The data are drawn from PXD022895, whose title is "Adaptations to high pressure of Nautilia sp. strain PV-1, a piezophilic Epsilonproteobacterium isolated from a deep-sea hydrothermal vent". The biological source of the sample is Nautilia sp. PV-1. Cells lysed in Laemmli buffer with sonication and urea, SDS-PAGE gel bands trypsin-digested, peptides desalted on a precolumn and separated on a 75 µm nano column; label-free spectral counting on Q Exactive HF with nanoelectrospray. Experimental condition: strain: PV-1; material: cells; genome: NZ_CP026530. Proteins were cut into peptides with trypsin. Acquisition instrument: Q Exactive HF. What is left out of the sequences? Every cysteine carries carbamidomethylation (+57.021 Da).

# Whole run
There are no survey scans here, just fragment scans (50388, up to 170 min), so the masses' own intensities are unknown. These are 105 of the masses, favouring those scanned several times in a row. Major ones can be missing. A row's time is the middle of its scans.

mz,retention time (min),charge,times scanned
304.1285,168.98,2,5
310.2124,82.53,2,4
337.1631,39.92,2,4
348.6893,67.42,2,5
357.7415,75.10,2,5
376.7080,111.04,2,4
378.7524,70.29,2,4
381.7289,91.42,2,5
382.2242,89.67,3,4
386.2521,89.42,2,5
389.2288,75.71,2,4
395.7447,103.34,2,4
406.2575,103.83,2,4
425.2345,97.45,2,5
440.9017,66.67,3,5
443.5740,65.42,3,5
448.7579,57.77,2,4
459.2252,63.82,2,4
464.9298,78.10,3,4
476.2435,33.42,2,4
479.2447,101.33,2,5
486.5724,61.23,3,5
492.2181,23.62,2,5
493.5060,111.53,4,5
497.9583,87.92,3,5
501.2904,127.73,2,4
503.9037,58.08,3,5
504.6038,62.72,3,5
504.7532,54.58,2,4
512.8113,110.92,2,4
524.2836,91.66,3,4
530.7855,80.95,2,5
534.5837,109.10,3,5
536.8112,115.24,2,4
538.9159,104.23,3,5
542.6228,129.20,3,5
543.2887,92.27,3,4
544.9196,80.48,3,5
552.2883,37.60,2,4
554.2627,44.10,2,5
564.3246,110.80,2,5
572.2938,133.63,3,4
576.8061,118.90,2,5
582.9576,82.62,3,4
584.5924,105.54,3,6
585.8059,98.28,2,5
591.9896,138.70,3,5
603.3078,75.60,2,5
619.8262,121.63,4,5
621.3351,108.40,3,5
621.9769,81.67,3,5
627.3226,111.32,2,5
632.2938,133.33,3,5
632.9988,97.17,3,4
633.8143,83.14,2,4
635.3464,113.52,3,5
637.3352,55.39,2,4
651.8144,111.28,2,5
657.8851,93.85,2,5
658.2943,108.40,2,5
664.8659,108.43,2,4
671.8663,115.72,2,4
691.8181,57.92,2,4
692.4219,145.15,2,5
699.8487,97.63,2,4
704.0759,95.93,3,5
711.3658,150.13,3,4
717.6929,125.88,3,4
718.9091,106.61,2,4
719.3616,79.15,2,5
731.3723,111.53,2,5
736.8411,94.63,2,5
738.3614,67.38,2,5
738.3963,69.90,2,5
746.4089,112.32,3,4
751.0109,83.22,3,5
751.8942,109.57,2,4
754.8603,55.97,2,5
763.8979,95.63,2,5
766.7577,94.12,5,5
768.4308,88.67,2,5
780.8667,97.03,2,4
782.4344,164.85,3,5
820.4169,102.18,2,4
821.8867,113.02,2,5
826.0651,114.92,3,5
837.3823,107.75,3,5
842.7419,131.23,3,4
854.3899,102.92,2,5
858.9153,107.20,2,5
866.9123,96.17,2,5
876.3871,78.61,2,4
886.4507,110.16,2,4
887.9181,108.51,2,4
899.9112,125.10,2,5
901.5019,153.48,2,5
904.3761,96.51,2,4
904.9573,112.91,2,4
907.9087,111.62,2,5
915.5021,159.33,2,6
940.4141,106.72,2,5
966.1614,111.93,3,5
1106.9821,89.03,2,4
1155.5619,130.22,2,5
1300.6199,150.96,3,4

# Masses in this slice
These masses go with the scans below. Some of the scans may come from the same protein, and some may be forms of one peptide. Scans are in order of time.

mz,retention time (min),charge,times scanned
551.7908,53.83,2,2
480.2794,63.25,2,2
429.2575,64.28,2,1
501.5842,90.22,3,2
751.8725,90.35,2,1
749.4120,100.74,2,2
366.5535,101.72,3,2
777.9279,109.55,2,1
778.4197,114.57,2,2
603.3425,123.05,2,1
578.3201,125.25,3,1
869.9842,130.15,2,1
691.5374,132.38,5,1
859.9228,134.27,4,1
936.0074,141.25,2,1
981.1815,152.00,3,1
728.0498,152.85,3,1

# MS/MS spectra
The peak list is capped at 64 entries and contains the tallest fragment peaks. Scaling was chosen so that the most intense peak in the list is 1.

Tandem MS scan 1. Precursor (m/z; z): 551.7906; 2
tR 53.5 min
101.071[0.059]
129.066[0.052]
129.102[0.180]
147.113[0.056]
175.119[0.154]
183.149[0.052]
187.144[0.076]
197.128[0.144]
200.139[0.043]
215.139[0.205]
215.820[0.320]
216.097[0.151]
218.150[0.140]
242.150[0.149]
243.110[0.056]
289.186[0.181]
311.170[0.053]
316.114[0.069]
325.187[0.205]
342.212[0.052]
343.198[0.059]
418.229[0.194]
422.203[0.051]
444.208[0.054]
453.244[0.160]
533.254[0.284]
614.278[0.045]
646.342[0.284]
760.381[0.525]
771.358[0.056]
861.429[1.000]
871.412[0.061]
Candidate: GAITNIDEAAK (prob. 0.99)
Peak labels: 101.071 is a2, 129.066 is b2, 129.102 is y1-H2O, 147.113 is y1, 187.144 is int IT-CO, 197.128 is int IT-H2O, 200.139 is y2-H2O, 215.139 is int IT, 216.097 is int TN, 218.150 is y2, 242.150 is b3, 289.186 is y3, 316.114 is int DEA, 325.187 is b4-H2O, 343.198 is b4, 418.229 is y4, 444.208 is int TNID, 533.254 is y5, 646.342 is y6, 760.381 is y7, 861.429 is y8

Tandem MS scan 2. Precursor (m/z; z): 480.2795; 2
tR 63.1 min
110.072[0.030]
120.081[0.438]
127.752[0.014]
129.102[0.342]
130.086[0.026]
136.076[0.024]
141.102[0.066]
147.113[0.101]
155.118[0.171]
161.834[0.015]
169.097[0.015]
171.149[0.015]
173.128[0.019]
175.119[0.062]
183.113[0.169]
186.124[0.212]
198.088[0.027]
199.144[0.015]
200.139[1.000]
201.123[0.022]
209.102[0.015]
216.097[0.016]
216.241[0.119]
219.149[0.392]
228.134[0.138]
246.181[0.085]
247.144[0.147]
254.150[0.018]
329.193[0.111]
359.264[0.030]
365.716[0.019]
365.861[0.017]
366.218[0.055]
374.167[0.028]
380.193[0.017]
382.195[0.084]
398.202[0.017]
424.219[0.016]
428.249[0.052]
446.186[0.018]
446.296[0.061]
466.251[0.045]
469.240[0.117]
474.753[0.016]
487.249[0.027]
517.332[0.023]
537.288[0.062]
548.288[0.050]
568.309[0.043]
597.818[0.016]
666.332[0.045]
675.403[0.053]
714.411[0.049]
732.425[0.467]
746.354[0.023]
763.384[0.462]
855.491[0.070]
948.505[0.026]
Candidate: NIGSAASLVK (prob. 0.98)
Peak labels: 129.102 is y1-H2O, 130.086 is y1-NH3, 147.113 is y1, 198.088 is int GSA-H2O, 200.139 is a2, 216.097 is int GSA, 228.134 is b2, 246.181 is y2, 359.264 is y3, 446.296 is y4, 517.332 is y5, 675.403 is y7, 714.411 is y8-H2O, 732.425 is y8

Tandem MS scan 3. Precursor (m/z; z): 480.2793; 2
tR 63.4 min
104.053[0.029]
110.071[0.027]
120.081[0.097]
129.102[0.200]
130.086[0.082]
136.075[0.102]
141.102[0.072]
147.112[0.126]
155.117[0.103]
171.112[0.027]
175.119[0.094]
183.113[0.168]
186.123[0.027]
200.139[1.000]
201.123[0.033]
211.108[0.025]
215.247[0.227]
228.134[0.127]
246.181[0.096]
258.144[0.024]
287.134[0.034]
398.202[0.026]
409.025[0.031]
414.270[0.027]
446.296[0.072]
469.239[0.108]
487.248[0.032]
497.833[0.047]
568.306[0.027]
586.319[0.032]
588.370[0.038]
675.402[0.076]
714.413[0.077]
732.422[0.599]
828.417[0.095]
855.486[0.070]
The same precursor as scan 2 and at about the same time. The peaks in common include that scan's b2, y1, y2, y4, y7 and y8.
Candidate: NIGSAASLVK (prob. 0.95)
Peak labels: 129.102 is y1-H2O, 130.086 is y1-NH3, 147.112 is y1, 171.112 is int IG, 183.113 is int SL-H2O, 200.139 is a2, 201.123 is int SL, 211.108 is b2-NH3, 228.134 is b2, 246.181 is y2, 258.144 is int IGS, 287.134 is int GSAA, 446.296 is y4, 588.370 is y6, 675.402 is y7, 714.413 is y8-H2O, 732.422 is y8

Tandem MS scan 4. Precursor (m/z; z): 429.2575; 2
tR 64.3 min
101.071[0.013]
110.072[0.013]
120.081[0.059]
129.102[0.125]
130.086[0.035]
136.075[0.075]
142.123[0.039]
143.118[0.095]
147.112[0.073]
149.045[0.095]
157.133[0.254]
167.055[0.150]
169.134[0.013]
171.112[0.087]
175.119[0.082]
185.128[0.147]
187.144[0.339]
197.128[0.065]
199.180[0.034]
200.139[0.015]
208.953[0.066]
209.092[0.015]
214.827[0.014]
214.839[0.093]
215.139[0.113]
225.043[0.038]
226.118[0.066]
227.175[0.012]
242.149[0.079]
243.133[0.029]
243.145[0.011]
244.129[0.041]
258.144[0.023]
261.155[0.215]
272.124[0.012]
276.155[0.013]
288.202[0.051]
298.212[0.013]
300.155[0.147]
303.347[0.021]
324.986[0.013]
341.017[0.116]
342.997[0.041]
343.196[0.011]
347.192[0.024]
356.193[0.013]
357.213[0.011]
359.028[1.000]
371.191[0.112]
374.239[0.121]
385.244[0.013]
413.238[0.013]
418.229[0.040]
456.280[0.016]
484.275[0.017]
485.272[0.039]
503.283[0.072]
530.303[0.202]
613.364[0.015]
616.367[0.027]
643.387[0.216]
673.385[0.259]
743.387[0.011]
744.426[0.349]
Candidate: none found

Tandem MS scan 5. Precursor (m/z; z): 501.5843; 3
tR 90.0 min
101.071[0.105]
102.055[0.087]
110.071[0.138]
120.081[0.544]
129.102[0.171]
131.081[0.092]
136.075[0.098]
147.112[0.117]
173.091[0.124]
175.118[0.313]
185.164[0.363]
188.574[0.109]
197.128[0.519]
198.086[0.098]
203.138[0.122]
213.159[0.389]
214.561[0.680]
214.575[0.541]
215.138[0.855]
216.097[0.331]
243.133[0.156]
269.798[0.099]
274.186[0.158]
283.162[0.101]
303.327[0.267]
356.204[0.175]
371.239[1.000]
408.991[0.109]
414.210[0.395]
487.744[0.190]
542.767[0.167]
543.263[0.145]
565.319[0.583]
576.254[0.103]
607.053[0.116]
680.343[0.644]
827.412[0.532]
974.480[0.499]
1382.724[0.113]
Candidate: EIASQFFDGHPVR (prob. 0.99)
Peak labels: 101.071 is immonium Q, 102.055 is a1, 110.071 is immonium H, 120.081 is immonium F, 175.118 is y1, 197.128 is int PV, 198.086 is int SQ-H2O, 215.138 is a2, 216.097 is int SQ, 243.133 is b2, 274.186 is y2, 283.162 is y5++, 371.239 is y3, 414.210 is y7++, 487.744 is y8++, 542.767 is y9-H2O++, 543.263 is y9-NH3++, 565.319 is y5, 680.343 is y6, 827.412 is y7, 974.480 is y8

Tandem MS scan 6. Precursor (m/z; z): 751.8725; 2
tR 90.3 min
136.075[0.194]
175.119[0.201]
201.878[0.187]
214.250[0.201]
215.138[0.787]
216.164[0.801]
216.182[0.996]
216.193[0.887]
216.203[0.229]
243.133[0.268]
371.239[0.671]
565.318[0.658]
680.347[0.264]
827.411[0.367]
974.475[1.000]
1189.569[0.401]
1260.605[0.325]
The same neutral mass as scan 5, at another charge and at about the same time. Shared peaks include that scan's b2, y1, y3, y5, y6, y7 and y8.
Candidate: EIASQFFDGHPVR (prob. 0.99)
Peak labels: 175.119 is y1, 215.138 is a2, 243.133 is b2, 371.239 is y3, 565.318 is y5, 680.347 is y6, 827.411 is y7, 974.475 is y8, 1189.569 is y10, 1260.605 is y11

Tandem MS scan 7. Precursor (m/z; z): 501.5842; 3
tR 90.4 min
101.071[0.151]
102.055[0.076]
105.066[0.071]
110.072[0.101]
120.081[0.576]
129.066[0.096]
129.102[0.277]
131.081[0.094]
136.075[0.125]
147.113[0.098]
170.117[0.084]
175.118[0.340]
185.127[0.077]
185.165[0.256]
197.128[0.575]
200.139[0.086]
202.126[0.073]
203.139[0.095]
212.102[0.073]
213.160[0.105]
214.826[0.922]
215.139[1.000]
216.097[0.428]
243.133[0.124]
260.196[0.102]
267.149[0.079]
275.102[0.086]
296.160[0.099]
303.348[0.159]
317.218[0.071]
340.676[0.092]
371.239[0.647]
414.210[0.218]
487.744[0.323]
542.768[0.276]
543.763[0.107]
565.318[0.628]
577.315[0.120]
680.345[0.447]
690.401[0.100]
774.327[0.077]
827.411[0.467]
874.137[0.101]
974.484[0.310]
Same precursor as scan 5 and at about the same time. Recurring here: that scan's y1, y3, y5, y6, y7, y7++, y8 and y8++.
Candidate: EIASQFFDGHPVR (prob. 0.99)
Peak labels: 101.071 is immonium Q, 102.055 is a1, 110.072 is immonium H, 120.081 is immonium F, 175.118 is y1, 185.127 is int IA, 197.128 is int PV, 215.139 is a2, 216.097 is int SQ, 243.133 is b2, 296.160 is b3-H2O, 340.676 is y6++, 371.239 is y3, 414.210 is y7++, 487.744 is y8++, 542.768 is y9-H2O++, 565.318 is y5, 680.345 is y6, 827.411 is y7, 974.484 is y8

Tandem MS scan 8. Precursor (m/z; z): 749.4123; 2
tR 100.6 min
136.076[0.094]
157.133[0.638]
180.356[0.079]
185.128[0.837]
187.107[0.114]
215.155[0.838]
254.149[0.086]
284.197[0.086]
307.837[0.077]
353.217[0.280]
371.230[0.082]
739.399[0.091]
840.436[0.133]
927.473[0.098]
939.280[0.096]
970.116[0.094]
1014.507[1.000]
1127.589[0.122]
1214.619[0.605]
Candidate: AIVSISSTYTQSIK (prob. 0.99)
Peak labels: 136.076 is immonium Y, 157.133 is a2, 185.128 is b2, 187.107 is int VS, 284.197 is b3, 353.217 is b4-H2O, 371.230 is b4, 739.399 is y6, 840.436 is y7, 927.473 is y8, 1014.507 is y9, 1127.589 is y10, 1214.619 is y11

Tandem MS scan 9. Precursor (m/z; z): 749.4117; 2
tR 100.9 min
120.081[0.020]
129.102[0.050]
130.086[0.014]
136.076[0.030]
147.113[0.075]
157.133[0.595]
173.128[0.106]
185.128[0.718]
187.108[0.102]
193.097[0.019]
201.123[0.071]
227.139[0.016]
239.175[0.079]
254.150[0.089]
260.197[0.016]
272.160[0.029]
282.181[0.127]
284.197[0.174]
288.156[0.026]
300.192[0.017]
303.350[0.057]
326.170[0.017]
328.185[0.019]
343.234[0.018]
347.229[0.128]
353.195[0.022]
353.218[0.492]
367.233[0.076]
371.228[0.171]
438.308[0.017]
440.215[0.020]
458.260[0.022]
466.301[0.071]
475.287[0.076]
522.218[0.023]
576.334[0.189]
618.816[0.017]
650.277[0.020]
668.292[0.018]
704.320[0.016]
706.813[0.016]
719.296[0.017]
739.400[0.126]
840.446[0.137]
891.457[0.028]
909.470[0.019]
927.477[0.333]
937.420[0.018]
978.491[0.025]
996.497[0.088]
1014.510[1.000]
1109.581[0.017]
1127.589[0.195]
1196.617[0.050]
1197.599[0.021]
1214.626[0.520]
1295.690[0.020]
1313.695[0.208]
The same precursor as scan 8 and at about the same time. Recurring here: that scan's b3, b4, y6, y7, y8, y9, y10 and y11.
Candidate: AIVSISSTYTQSIK (prob. 0.99)
Peak labels: 129.102 is y1-H2O, 130.086 is y1-NH3, 136.076 is immonium Y, 147.113 is y1, 157.133 is a2, 173.128 is int SI-CO, 185.128 is b2, 187.108 is int VS, 201.123 is int SI, 260.197 is y2, 282.181 is int IVS-H2O, 284.197 is b3, 288.156 is int SIS, 300.192 is int IVS, 343.234 is a4, 347.229 is y3, 353.218 is b4-H2O, 371.228 is b4, 458.260 is y4-NH3, 466.301 is b5-H2O, 475.287 is y4, 576.334 is y5, 739.400 is y6, 840.446 is y7, 909.470 is y8-H2O, 927.477 is y8, 996.497 is y9-H2O, 1014.510 is y9, 1109.581 is y10-H2O, 1127.589 is y10, 1196.617 is y11-H2O, 1197.599 is y11-NH3, 1214.626 is y11, 1295.690 is y12-H2O, 1313.695 is y12

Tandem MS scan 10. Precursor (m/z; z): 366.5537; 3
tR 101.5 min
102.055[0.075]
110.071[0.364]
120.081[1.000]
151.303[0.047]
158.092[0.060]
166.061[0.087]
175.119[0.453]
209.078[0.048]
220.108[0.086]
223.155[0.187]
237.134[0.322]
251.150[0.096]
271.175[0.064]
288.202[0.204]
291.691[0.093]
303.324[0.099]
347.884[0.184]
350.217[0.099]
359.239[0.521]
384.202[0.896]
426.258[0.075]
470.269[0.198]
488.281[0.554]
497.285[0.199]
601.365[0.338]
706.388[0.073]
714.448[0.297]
Candidate: FVHIIEAIR (prob. 0.99)
Peak labels: 102.055 is immonium E, 110.071 is immonium H, 120.081 is immonium F, 158.092 is y1-NH3, 175.119 is y1, 223.155 is int HI-CO, 237.134 is int VH, 251.150 is int HI, 271.175 is y2-NH3, 288.202 is y2, 350.217 is int VHI, 359.239 is y3, 384.202 is b3, 426.258 is y7++, 470.269 is y4-H2O, 488.281 is y4, 497.285 is b4, 601.365 is y5, 714.448 is y6

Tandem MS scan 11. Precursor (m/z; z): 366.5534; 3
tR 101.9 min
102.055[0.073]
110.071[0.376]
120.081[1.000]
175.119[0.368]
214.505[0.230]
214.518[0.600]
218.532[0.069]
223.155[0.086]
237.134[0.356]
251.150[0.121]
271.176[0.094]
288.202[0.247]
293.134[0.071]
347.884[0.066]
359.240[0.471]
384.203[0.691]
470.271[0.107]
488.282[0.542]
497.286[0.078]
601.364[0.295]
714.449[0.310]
The same precursor as scan 10 and at about the same time. The peaks in common include that scan's b3, b4, y1, y2, y3, y4, y5 and y6.
Candidate: FVHIIEAIR (prob. 0.99)
Peak labels: 102.055 is immonium E, 110.071 is immonium H, 120.081 is immonium F, 175.119 is y1, 223.155 is int HI-CO, 237.134 is int VH, 251.150 is int HI, 271.176 is y2-NH3, 288.202 is y2, 359.240 is y3, 384.203 is b3, 470.271 is y4-H2O, 488.282 is y4, 497.286 is b4, 601.364 is y5, 714.449 is y6

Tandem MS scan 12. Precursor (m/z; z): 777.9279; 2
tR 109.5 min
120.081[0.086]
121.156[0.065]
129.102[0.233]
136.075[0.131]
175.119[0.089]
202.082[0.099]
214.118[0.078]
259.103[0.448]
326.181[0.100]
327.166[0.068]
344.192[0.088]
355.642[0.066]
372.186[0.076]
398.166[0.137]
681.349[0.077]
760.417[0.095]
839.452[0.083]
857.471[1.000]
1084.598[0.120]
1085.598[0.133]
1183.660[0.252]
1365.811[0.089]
Candidate: SNGIVNIPGNEVTLK (prob. 0.90)
Peak labels: 129.102 is y1-H2O, 202.082 is b2, 214.118 is int VN, 259.103 is b3, 344.192 is a4, 372.186 is b4, 398.166 is int PGNE, 681.349 is b7-NH3, 760.417 is y7, 839.452 is y8-H2O, 857.471 is y8, 1084.598 is y10, 1085.598 is y10 13C, 1183.660 is y11

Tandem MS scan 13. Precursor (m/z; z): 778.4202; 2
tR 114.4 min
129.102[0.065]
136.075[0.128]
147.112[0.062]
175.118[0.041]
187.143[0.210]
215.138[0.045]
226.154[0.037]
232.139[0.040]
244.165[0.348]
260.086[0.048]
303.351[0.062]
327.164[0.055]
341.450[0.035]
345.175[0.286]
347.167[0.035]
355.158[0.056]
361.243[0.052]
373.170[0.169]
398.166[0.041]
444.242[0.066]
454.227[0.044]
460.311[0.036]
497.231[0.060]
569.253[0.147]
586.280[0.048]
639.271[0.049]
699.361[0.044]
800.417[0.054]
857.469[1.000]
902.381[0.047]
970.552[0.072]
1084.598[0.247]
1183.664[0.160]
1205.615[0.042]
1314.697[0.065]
Relative to scan 12, the neutral mass is about 0.98 Da heavier. Shared peaks include scan 12's y8, y10 and y11. Shifted by that mass: that scan's b3 to 260.086, b4 to 373.170.
Candidate: SN(+0.98)GIVNIPGNEVTLK (prob. 0.95)
Peak labels: 129.102 is y1-H2O, 147.112 is y1, 187.143 is int TL-CO, 215.138 is int TL, 260.086 is b3, 345.175 is a4, 355.158 is b4-H2O, 361.243 is y3, 373.170 is b4, 398.166 is int PGNE, 454.227 is b5-H2O, 460.311 is y4, 497.231 is int PGNEV, 569.253 is b6-NH3, 586.280 is b6, 699.361 is b7, 857.469 is y8, 970.552 is y9, 1084.598 is y10, 1183.664 is y11

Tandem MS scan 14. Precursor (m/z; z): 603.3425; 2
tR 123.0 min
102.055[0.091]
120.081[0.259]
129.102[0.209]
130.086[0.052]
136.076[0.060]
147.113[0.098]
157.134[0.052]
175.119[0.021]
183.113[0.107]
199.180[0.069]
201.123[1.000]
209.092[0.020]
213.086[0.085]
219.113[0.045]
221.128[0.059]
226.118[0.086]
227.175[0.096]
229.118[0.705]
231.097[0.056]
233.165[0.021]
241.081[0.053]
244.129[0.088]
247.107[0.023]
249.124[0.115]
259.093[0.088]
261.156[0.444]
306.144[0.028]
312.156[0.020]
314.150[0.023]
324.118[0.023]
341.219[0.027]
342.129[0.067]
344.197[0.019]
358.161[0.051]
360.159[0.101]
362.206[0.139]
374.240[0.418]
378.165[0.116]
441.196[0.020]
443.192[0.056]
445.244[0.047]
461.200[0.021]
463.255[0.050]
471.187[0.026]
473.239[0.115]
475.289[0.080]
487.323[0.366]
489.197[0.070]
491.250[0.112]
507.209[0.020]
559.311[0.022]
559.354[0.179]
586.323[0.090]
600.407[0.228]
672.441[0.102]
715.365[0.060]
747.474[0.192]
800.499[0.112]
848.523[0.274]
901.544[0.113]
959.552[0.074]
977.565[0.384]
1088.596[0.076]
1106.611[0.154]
Candidate: VEETFLLLNK (prob. 0.99)
Peak labels: 102.055 is immonium E, 120.081 is immonium F, 129.102 is y1-H2O, 130.086 is y1-NH3, 147.113 is y1, 199.180 is int LL-CO, 201.123 is a2, 213.086 is int ET-H2O, 221.128 is int TF-CO, 227.175 is int LL, 229.118 is b2, 231.097 is int ET, 241.081 is int EE-H2O, 244.129 is y2-NH3, 249.124 is int TF, 259.093 is int EE, 261.156 is y2, 341.219 is int LLN, 344.197 is int TFL-H2O, 358.161 is b3, 362.206 is int TFL, 374.240 is y3, 378.165 is int ETF, 441.196 is b4-H2O, 475.289 is int TFLL, 487.323 is y4, 491.250 is int ETFL, 507.209 is int EETF, 600.407 is y5, 747.474 is y6, 848.523 is y7, 959.552 is y8-H2O, 977.565 is y8, 1088.596 is y9-H2O, 1106.611 is y9

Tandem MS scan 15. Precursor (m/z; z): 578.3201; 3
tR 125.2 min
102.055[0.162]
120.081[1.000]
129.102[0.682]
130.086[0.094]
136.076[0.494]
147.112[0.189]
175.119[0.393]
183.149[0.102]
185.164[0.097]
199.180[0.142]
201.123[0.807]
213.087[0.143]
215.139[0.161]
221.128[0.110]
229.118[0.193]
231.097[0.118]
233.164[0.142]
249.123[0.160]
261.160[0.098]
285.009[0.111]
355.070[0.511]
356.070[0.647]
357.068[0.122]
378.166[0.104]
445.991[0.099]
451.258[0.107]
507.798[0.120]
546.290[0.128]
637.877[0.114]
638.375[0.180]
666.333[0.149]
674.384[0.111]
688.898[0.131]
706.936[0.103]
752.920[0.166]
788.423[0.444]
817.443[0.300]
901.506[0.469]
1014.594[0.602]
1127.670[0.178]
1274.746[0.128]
Relative to scan 14, this peptide measures about 527.27 Da heavier. Recurring here: that scan's b2. Moved by the same mass: scan 14's y1 to 674.384 (y5 here), y2 to 788.423 (y6 here), y3 to 901.506 (y7 here), y4 to 1014.594 (y8 here), y5 to 1127.670 (y9 here).
Candidate: VEETFLLLNKEIER (prob. 0.99)
Peak labels: 102.055 is immonium E, 120.081 is immonium F, 175.119 is y1, 201.123 is a2, 213.087 is int ET-H2O, 221.128 is int TF-CO, 229.118 is b2, 231.097 is int ET, 233.164 is int FL-CO, 249.123 is int TF, 261.160 is int FL, 378.166 is int ETF, 451.258 is y7++, 507.798 is y8++, 546.290 is y4, 637.877 is y10++, 674.384 is y5, 752.920 is y12++, 788.423 is y6, 817.443 is y13++, 901.506 is y7, 1014.594 is y8, 1127.670 is y9, 1274.746 is y10

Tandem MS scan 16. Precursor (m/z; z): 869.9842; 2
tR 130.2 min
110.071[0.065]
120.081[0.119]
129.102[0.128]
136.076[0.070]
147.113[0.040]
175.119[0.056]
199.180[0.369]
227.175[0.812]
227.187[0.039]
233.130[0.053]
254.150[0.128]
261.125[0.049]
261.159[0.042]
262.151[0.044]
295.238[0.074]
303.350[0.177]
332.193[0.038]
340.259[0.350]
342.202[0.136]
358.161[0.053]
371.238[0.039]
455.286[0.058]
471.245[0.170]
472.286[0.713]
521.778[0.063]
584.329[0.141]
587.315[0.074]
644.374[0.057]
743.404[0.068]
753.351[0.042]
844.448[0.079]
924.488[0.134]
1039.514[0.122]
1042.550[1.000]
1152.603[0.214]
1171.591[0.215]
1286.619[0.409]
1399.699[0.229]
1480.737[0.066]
Candidate: LLILDEPTTGVDPISR (prob. 0.99)
Peak labels: 175.119 is y1, 199.180 is a2, 227.175 is b2, 262.151 is y2, 340.259 is b3, 342.202 is int ILD, 358.161 is int LDE, 455.286 is int LILD, 471.245 is int ILDE, 472.286 is y4, 521.778 is y10++, 587.315 is y5, 743.404 is y7, 844.448 is y8, 1042.550 is y10, 1171.591 is y11, 1286.619 is y12, 1399.699 is y13

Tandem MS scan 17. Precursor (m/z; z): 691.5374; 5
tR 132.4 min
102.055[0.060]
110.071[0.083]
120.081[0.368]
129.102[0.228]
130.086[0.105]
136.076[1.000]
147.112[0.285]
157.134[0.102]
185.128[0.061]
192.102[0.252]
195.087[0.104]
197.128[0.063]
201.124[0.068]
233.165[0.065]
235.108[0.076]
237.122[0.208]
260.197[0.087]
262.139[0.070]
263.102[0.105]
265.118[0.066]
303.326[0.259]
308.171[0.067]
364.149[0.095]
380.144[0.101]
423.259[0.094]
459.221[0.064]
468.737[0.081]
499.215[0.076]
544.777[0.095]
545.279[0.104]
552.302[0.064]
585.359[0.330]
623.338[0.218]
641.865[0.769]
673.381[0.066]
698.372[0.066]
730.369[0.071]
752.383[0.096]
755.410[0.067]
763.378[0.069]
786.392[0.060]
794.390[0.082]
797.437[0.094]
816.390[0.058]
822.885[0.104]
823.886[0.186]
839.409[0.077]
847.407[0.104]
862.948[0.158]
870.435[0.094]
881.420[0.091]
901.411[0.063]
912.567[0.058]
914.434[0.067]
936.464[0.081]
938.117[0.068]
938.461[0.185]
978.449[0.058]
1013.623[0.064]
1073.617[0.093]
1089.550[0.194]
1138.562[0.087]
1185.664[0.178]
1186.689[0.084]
Candidate: YTDFLAVGSHHITSDLSM(+15.99)ALHTTPSEAEYIK via the M+3 peak (prob. 0.90)
Peak labels: 102.055 is immonium E, 110.071 is immonium H, 120.081 is immonium F, 129.102 is y1-H2O, 130.086 is y1-NH3, 136.076 is immonium Y, 147.112 is y1, 237.122 is a2, 260.197 is y2, 265.118 is b2, 364.149 is int TDF, 380.144 is b3, 423.259 is y3, 468.737 is y8++, 552.302 is y4, 623.338 is y5, 730.369 is y13++, 752.383 is y6, 822.885 is b15++, 839.409 is y7, 847.407 is y15++, 936.464 is y8, 1138.562 is y10

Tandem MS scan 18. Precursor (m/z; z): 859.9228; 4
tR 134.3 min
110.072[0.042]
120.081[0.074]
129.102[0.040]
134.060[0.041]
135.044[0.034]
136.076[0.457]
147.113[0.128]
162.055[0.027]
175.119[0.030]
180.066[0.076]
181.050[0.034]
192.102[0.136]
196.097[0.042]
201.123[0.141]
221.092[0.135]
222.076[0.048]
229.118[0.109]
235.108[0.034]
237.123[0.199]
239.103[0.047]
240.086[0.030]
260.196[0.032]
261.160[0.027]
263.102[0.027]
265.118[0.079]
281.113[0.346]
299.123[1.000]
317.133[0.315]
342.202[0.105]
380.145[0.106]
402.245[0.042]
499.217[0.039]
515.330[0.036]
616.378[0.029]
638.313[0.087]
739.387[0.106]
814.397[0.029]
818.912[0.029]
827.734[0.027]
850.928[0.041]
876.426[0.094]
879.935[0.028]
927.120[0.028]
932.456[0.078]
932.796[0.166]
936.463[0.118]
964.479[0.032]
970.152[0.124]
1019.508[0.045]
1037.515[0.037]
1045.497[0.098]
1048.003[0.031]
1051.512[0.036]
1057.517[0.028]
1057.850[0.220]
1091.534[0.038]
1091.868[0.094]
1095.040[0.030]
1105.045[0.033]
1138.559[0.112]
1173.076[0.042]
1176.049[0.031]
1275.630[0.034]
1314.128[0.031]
Candidate: YTDFLAVGSHHITSDLSMALHTTPSEAEYIK via the M+2 peak (prob. 0.90)
Peak labels: 110.072 is immonium H, 120.081 is immonium F, 129.102 is y1-H2O, 136.076 is immonium Y, 147.113 is y1, 237.123 is a2, 260.196 is y2, 265.118 is b2, 380.145 is b3, 638.313 is y11++, 827.734 is y22+++, 932.456 is y26+++, 932.796 is y26+++ 13C, 936.463 is y8, 970.152 is y27+++, 1019.508 is y9-H2O, 1037.515 is y9, 1057.517 is y29+++, 1057.850 is y29+++ 13C, 1095.040 is y20-H2O++, 1138.559 is y10, 1275.630 is y11

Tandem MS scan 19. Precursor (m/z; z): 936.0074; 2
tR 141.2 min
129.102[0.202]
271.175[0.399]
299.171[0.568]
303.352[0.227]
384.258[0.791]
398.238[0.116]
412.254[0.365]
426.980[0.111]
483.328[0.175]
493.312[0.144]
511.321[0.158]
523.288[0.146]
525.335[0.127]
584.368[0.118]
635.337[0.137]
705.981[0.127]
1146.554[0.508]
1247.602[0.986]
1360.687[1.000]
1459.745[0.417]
Candidate: LGAGIVLTGGFTNFYNVK (prob. 0.90)
Peak labels: 129.102 is y1-H2O, 271.175 is a4, 299.171 is b4, 384.258 is a5, 412.254 is b5, 483.328 is a6, 493.312 is b6-H2O, 511.321 is b6, 523.288 is y4, 1146.554 is y10, 1247.602 is y11, 1360.687 is y12, 1459.745 is y13

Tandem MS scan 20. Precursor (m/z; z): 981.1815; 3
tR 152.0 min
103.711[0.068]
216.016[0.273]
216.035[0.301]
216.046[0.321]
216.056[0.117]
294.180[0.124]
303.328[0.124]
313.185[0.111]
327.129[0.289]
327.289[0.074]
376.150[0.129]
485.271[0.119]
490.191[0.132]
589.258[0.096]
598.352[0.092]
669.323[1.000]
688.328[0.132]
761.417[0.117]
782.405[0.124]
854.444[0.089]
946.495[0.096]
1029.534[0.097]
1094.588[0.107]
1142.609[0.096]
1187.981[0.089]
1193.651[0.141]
Candidate: AIQTALYNATIPNDYVVLQAIPYDFK (prob. 0.90)
Peak labels: 294.180 is y2, 313.185 is b3, 327.129 is int PND, 376.150 is int PYD, 485.271 is b5, 490.191 is int PNDY, 589.258 is int PNDYV, 598.352 is b6, 669.323 is y5, 688.328 is int PNDYVV, 761.417 is b7, 782.405 is y6, 946.495 is b9, 1029.534 is b10-H2O, 1094.588 is y9, 1142.609 is b11-H2O, 1193.651 is y10

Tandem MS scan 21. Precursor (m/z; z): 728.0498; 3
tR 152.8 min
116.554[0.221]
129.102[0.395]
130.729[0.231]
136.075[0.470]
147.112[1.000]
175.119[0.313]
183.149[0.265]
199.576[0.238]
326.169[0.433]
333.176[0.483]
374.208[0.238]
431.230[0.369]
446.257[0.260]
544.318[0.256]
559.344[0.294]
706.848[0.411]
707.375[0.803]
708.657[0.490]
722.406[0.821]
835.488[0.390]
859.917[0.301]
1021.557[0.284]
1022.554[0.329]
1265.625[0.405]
Candidate: M(+15.99)LLGLYPIDEGELYLLGEK (prob. 0.99)
Peak labels: 129.102 is y1-H2O, 136.075 is immonium Y, 147.112 is y1, 326.169 is int PID, 333.176 is y3, 374.208 is b3, 431.230 is b4, 446.257 is y4, 544.318 is b5, 559.344 is y5, 707.375 is b6, 722.406 is y6, 835.488 is y7, 1021.557 is y9, 1022.554 is y9 13C, 1265.625 is y11

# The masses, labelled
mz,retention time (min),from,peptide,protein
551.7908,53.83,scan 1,GAITNIDEAAK,ftsA
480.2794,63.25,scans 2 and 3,NIGSAASLVK,TIGR00703 family protein (B9L876)
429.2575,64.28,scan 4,no label,-
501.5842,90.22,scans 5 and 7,EIASQFFDGHPVR,ftsA
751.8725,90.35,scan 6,EIASQFFDGHPVR,ftsA
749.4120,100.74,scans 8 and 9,AIVSISSTYTQSIK,ftsA
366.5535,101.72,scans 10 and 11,FVHIIEAIR,TIGR00703 family protein (B9L876)
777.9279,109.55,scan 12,SNGIVNIPGNEVTLK,ftsA
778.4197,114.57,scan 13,SN(+0.98)GIVNIPGNEVTLK,ftsA
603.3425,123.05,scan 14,VEETFLLLNK,ftsA
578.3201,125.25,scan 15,VEETFLLLNKEIER,ftsA
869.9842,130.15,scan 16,LLILDEPTTGVDPISR,"ABC transporter, ATP-binding/permease protein (B9L6N8)"
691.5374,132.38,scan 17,YTDFLAVGSHHITSDLSM(+15.99)ALHTTPSEAEYIK via the M+3 peak,ftsA
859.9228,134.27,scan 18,YTDFLAVGSHHITSDLSMALHTTPSEAEYIK via the M+2 peak,ftsA
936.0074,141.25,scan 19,LGAGIVLTGGFTNFYNVK,ftsA
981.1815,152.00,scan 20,AIQTALYNATIPNDYVVLQAIPYDFK,ftsA
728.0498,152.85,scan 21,M(+15.99)LLGLYPIDEGELYLLGEK,"ABC transporter, ATP-binding/permease protein (B9L6N8)"

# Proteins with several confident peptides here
- Scans 1, 5, 6, 7, 8, 9, 12, 13, 14, 15, 17, 18, 19 and 20: 9 peptides of Cell division protein FtsA (ftsA, B9L9R6, Nautilia profundicola). These scans cover residues 41-51, 71-99, 104-129, 221-251, 292-305 and 312-342 of its 438 residues.
- Scans 2, 3, 10 and 11: 2 peptides of TIGR00703 family protein (NAMH_0411, B9L876, Nautilia profundicola). These scans cover residues 150-168 of its 248 residues.
- Scans 16 and 21: 2 peptides of ABC transporter, ATP-binding/permease protein (NAMH_1646, B9L6N8, Nautilia profundicola). These scans cover residues 154-169 and 336-354 of its 534 residues.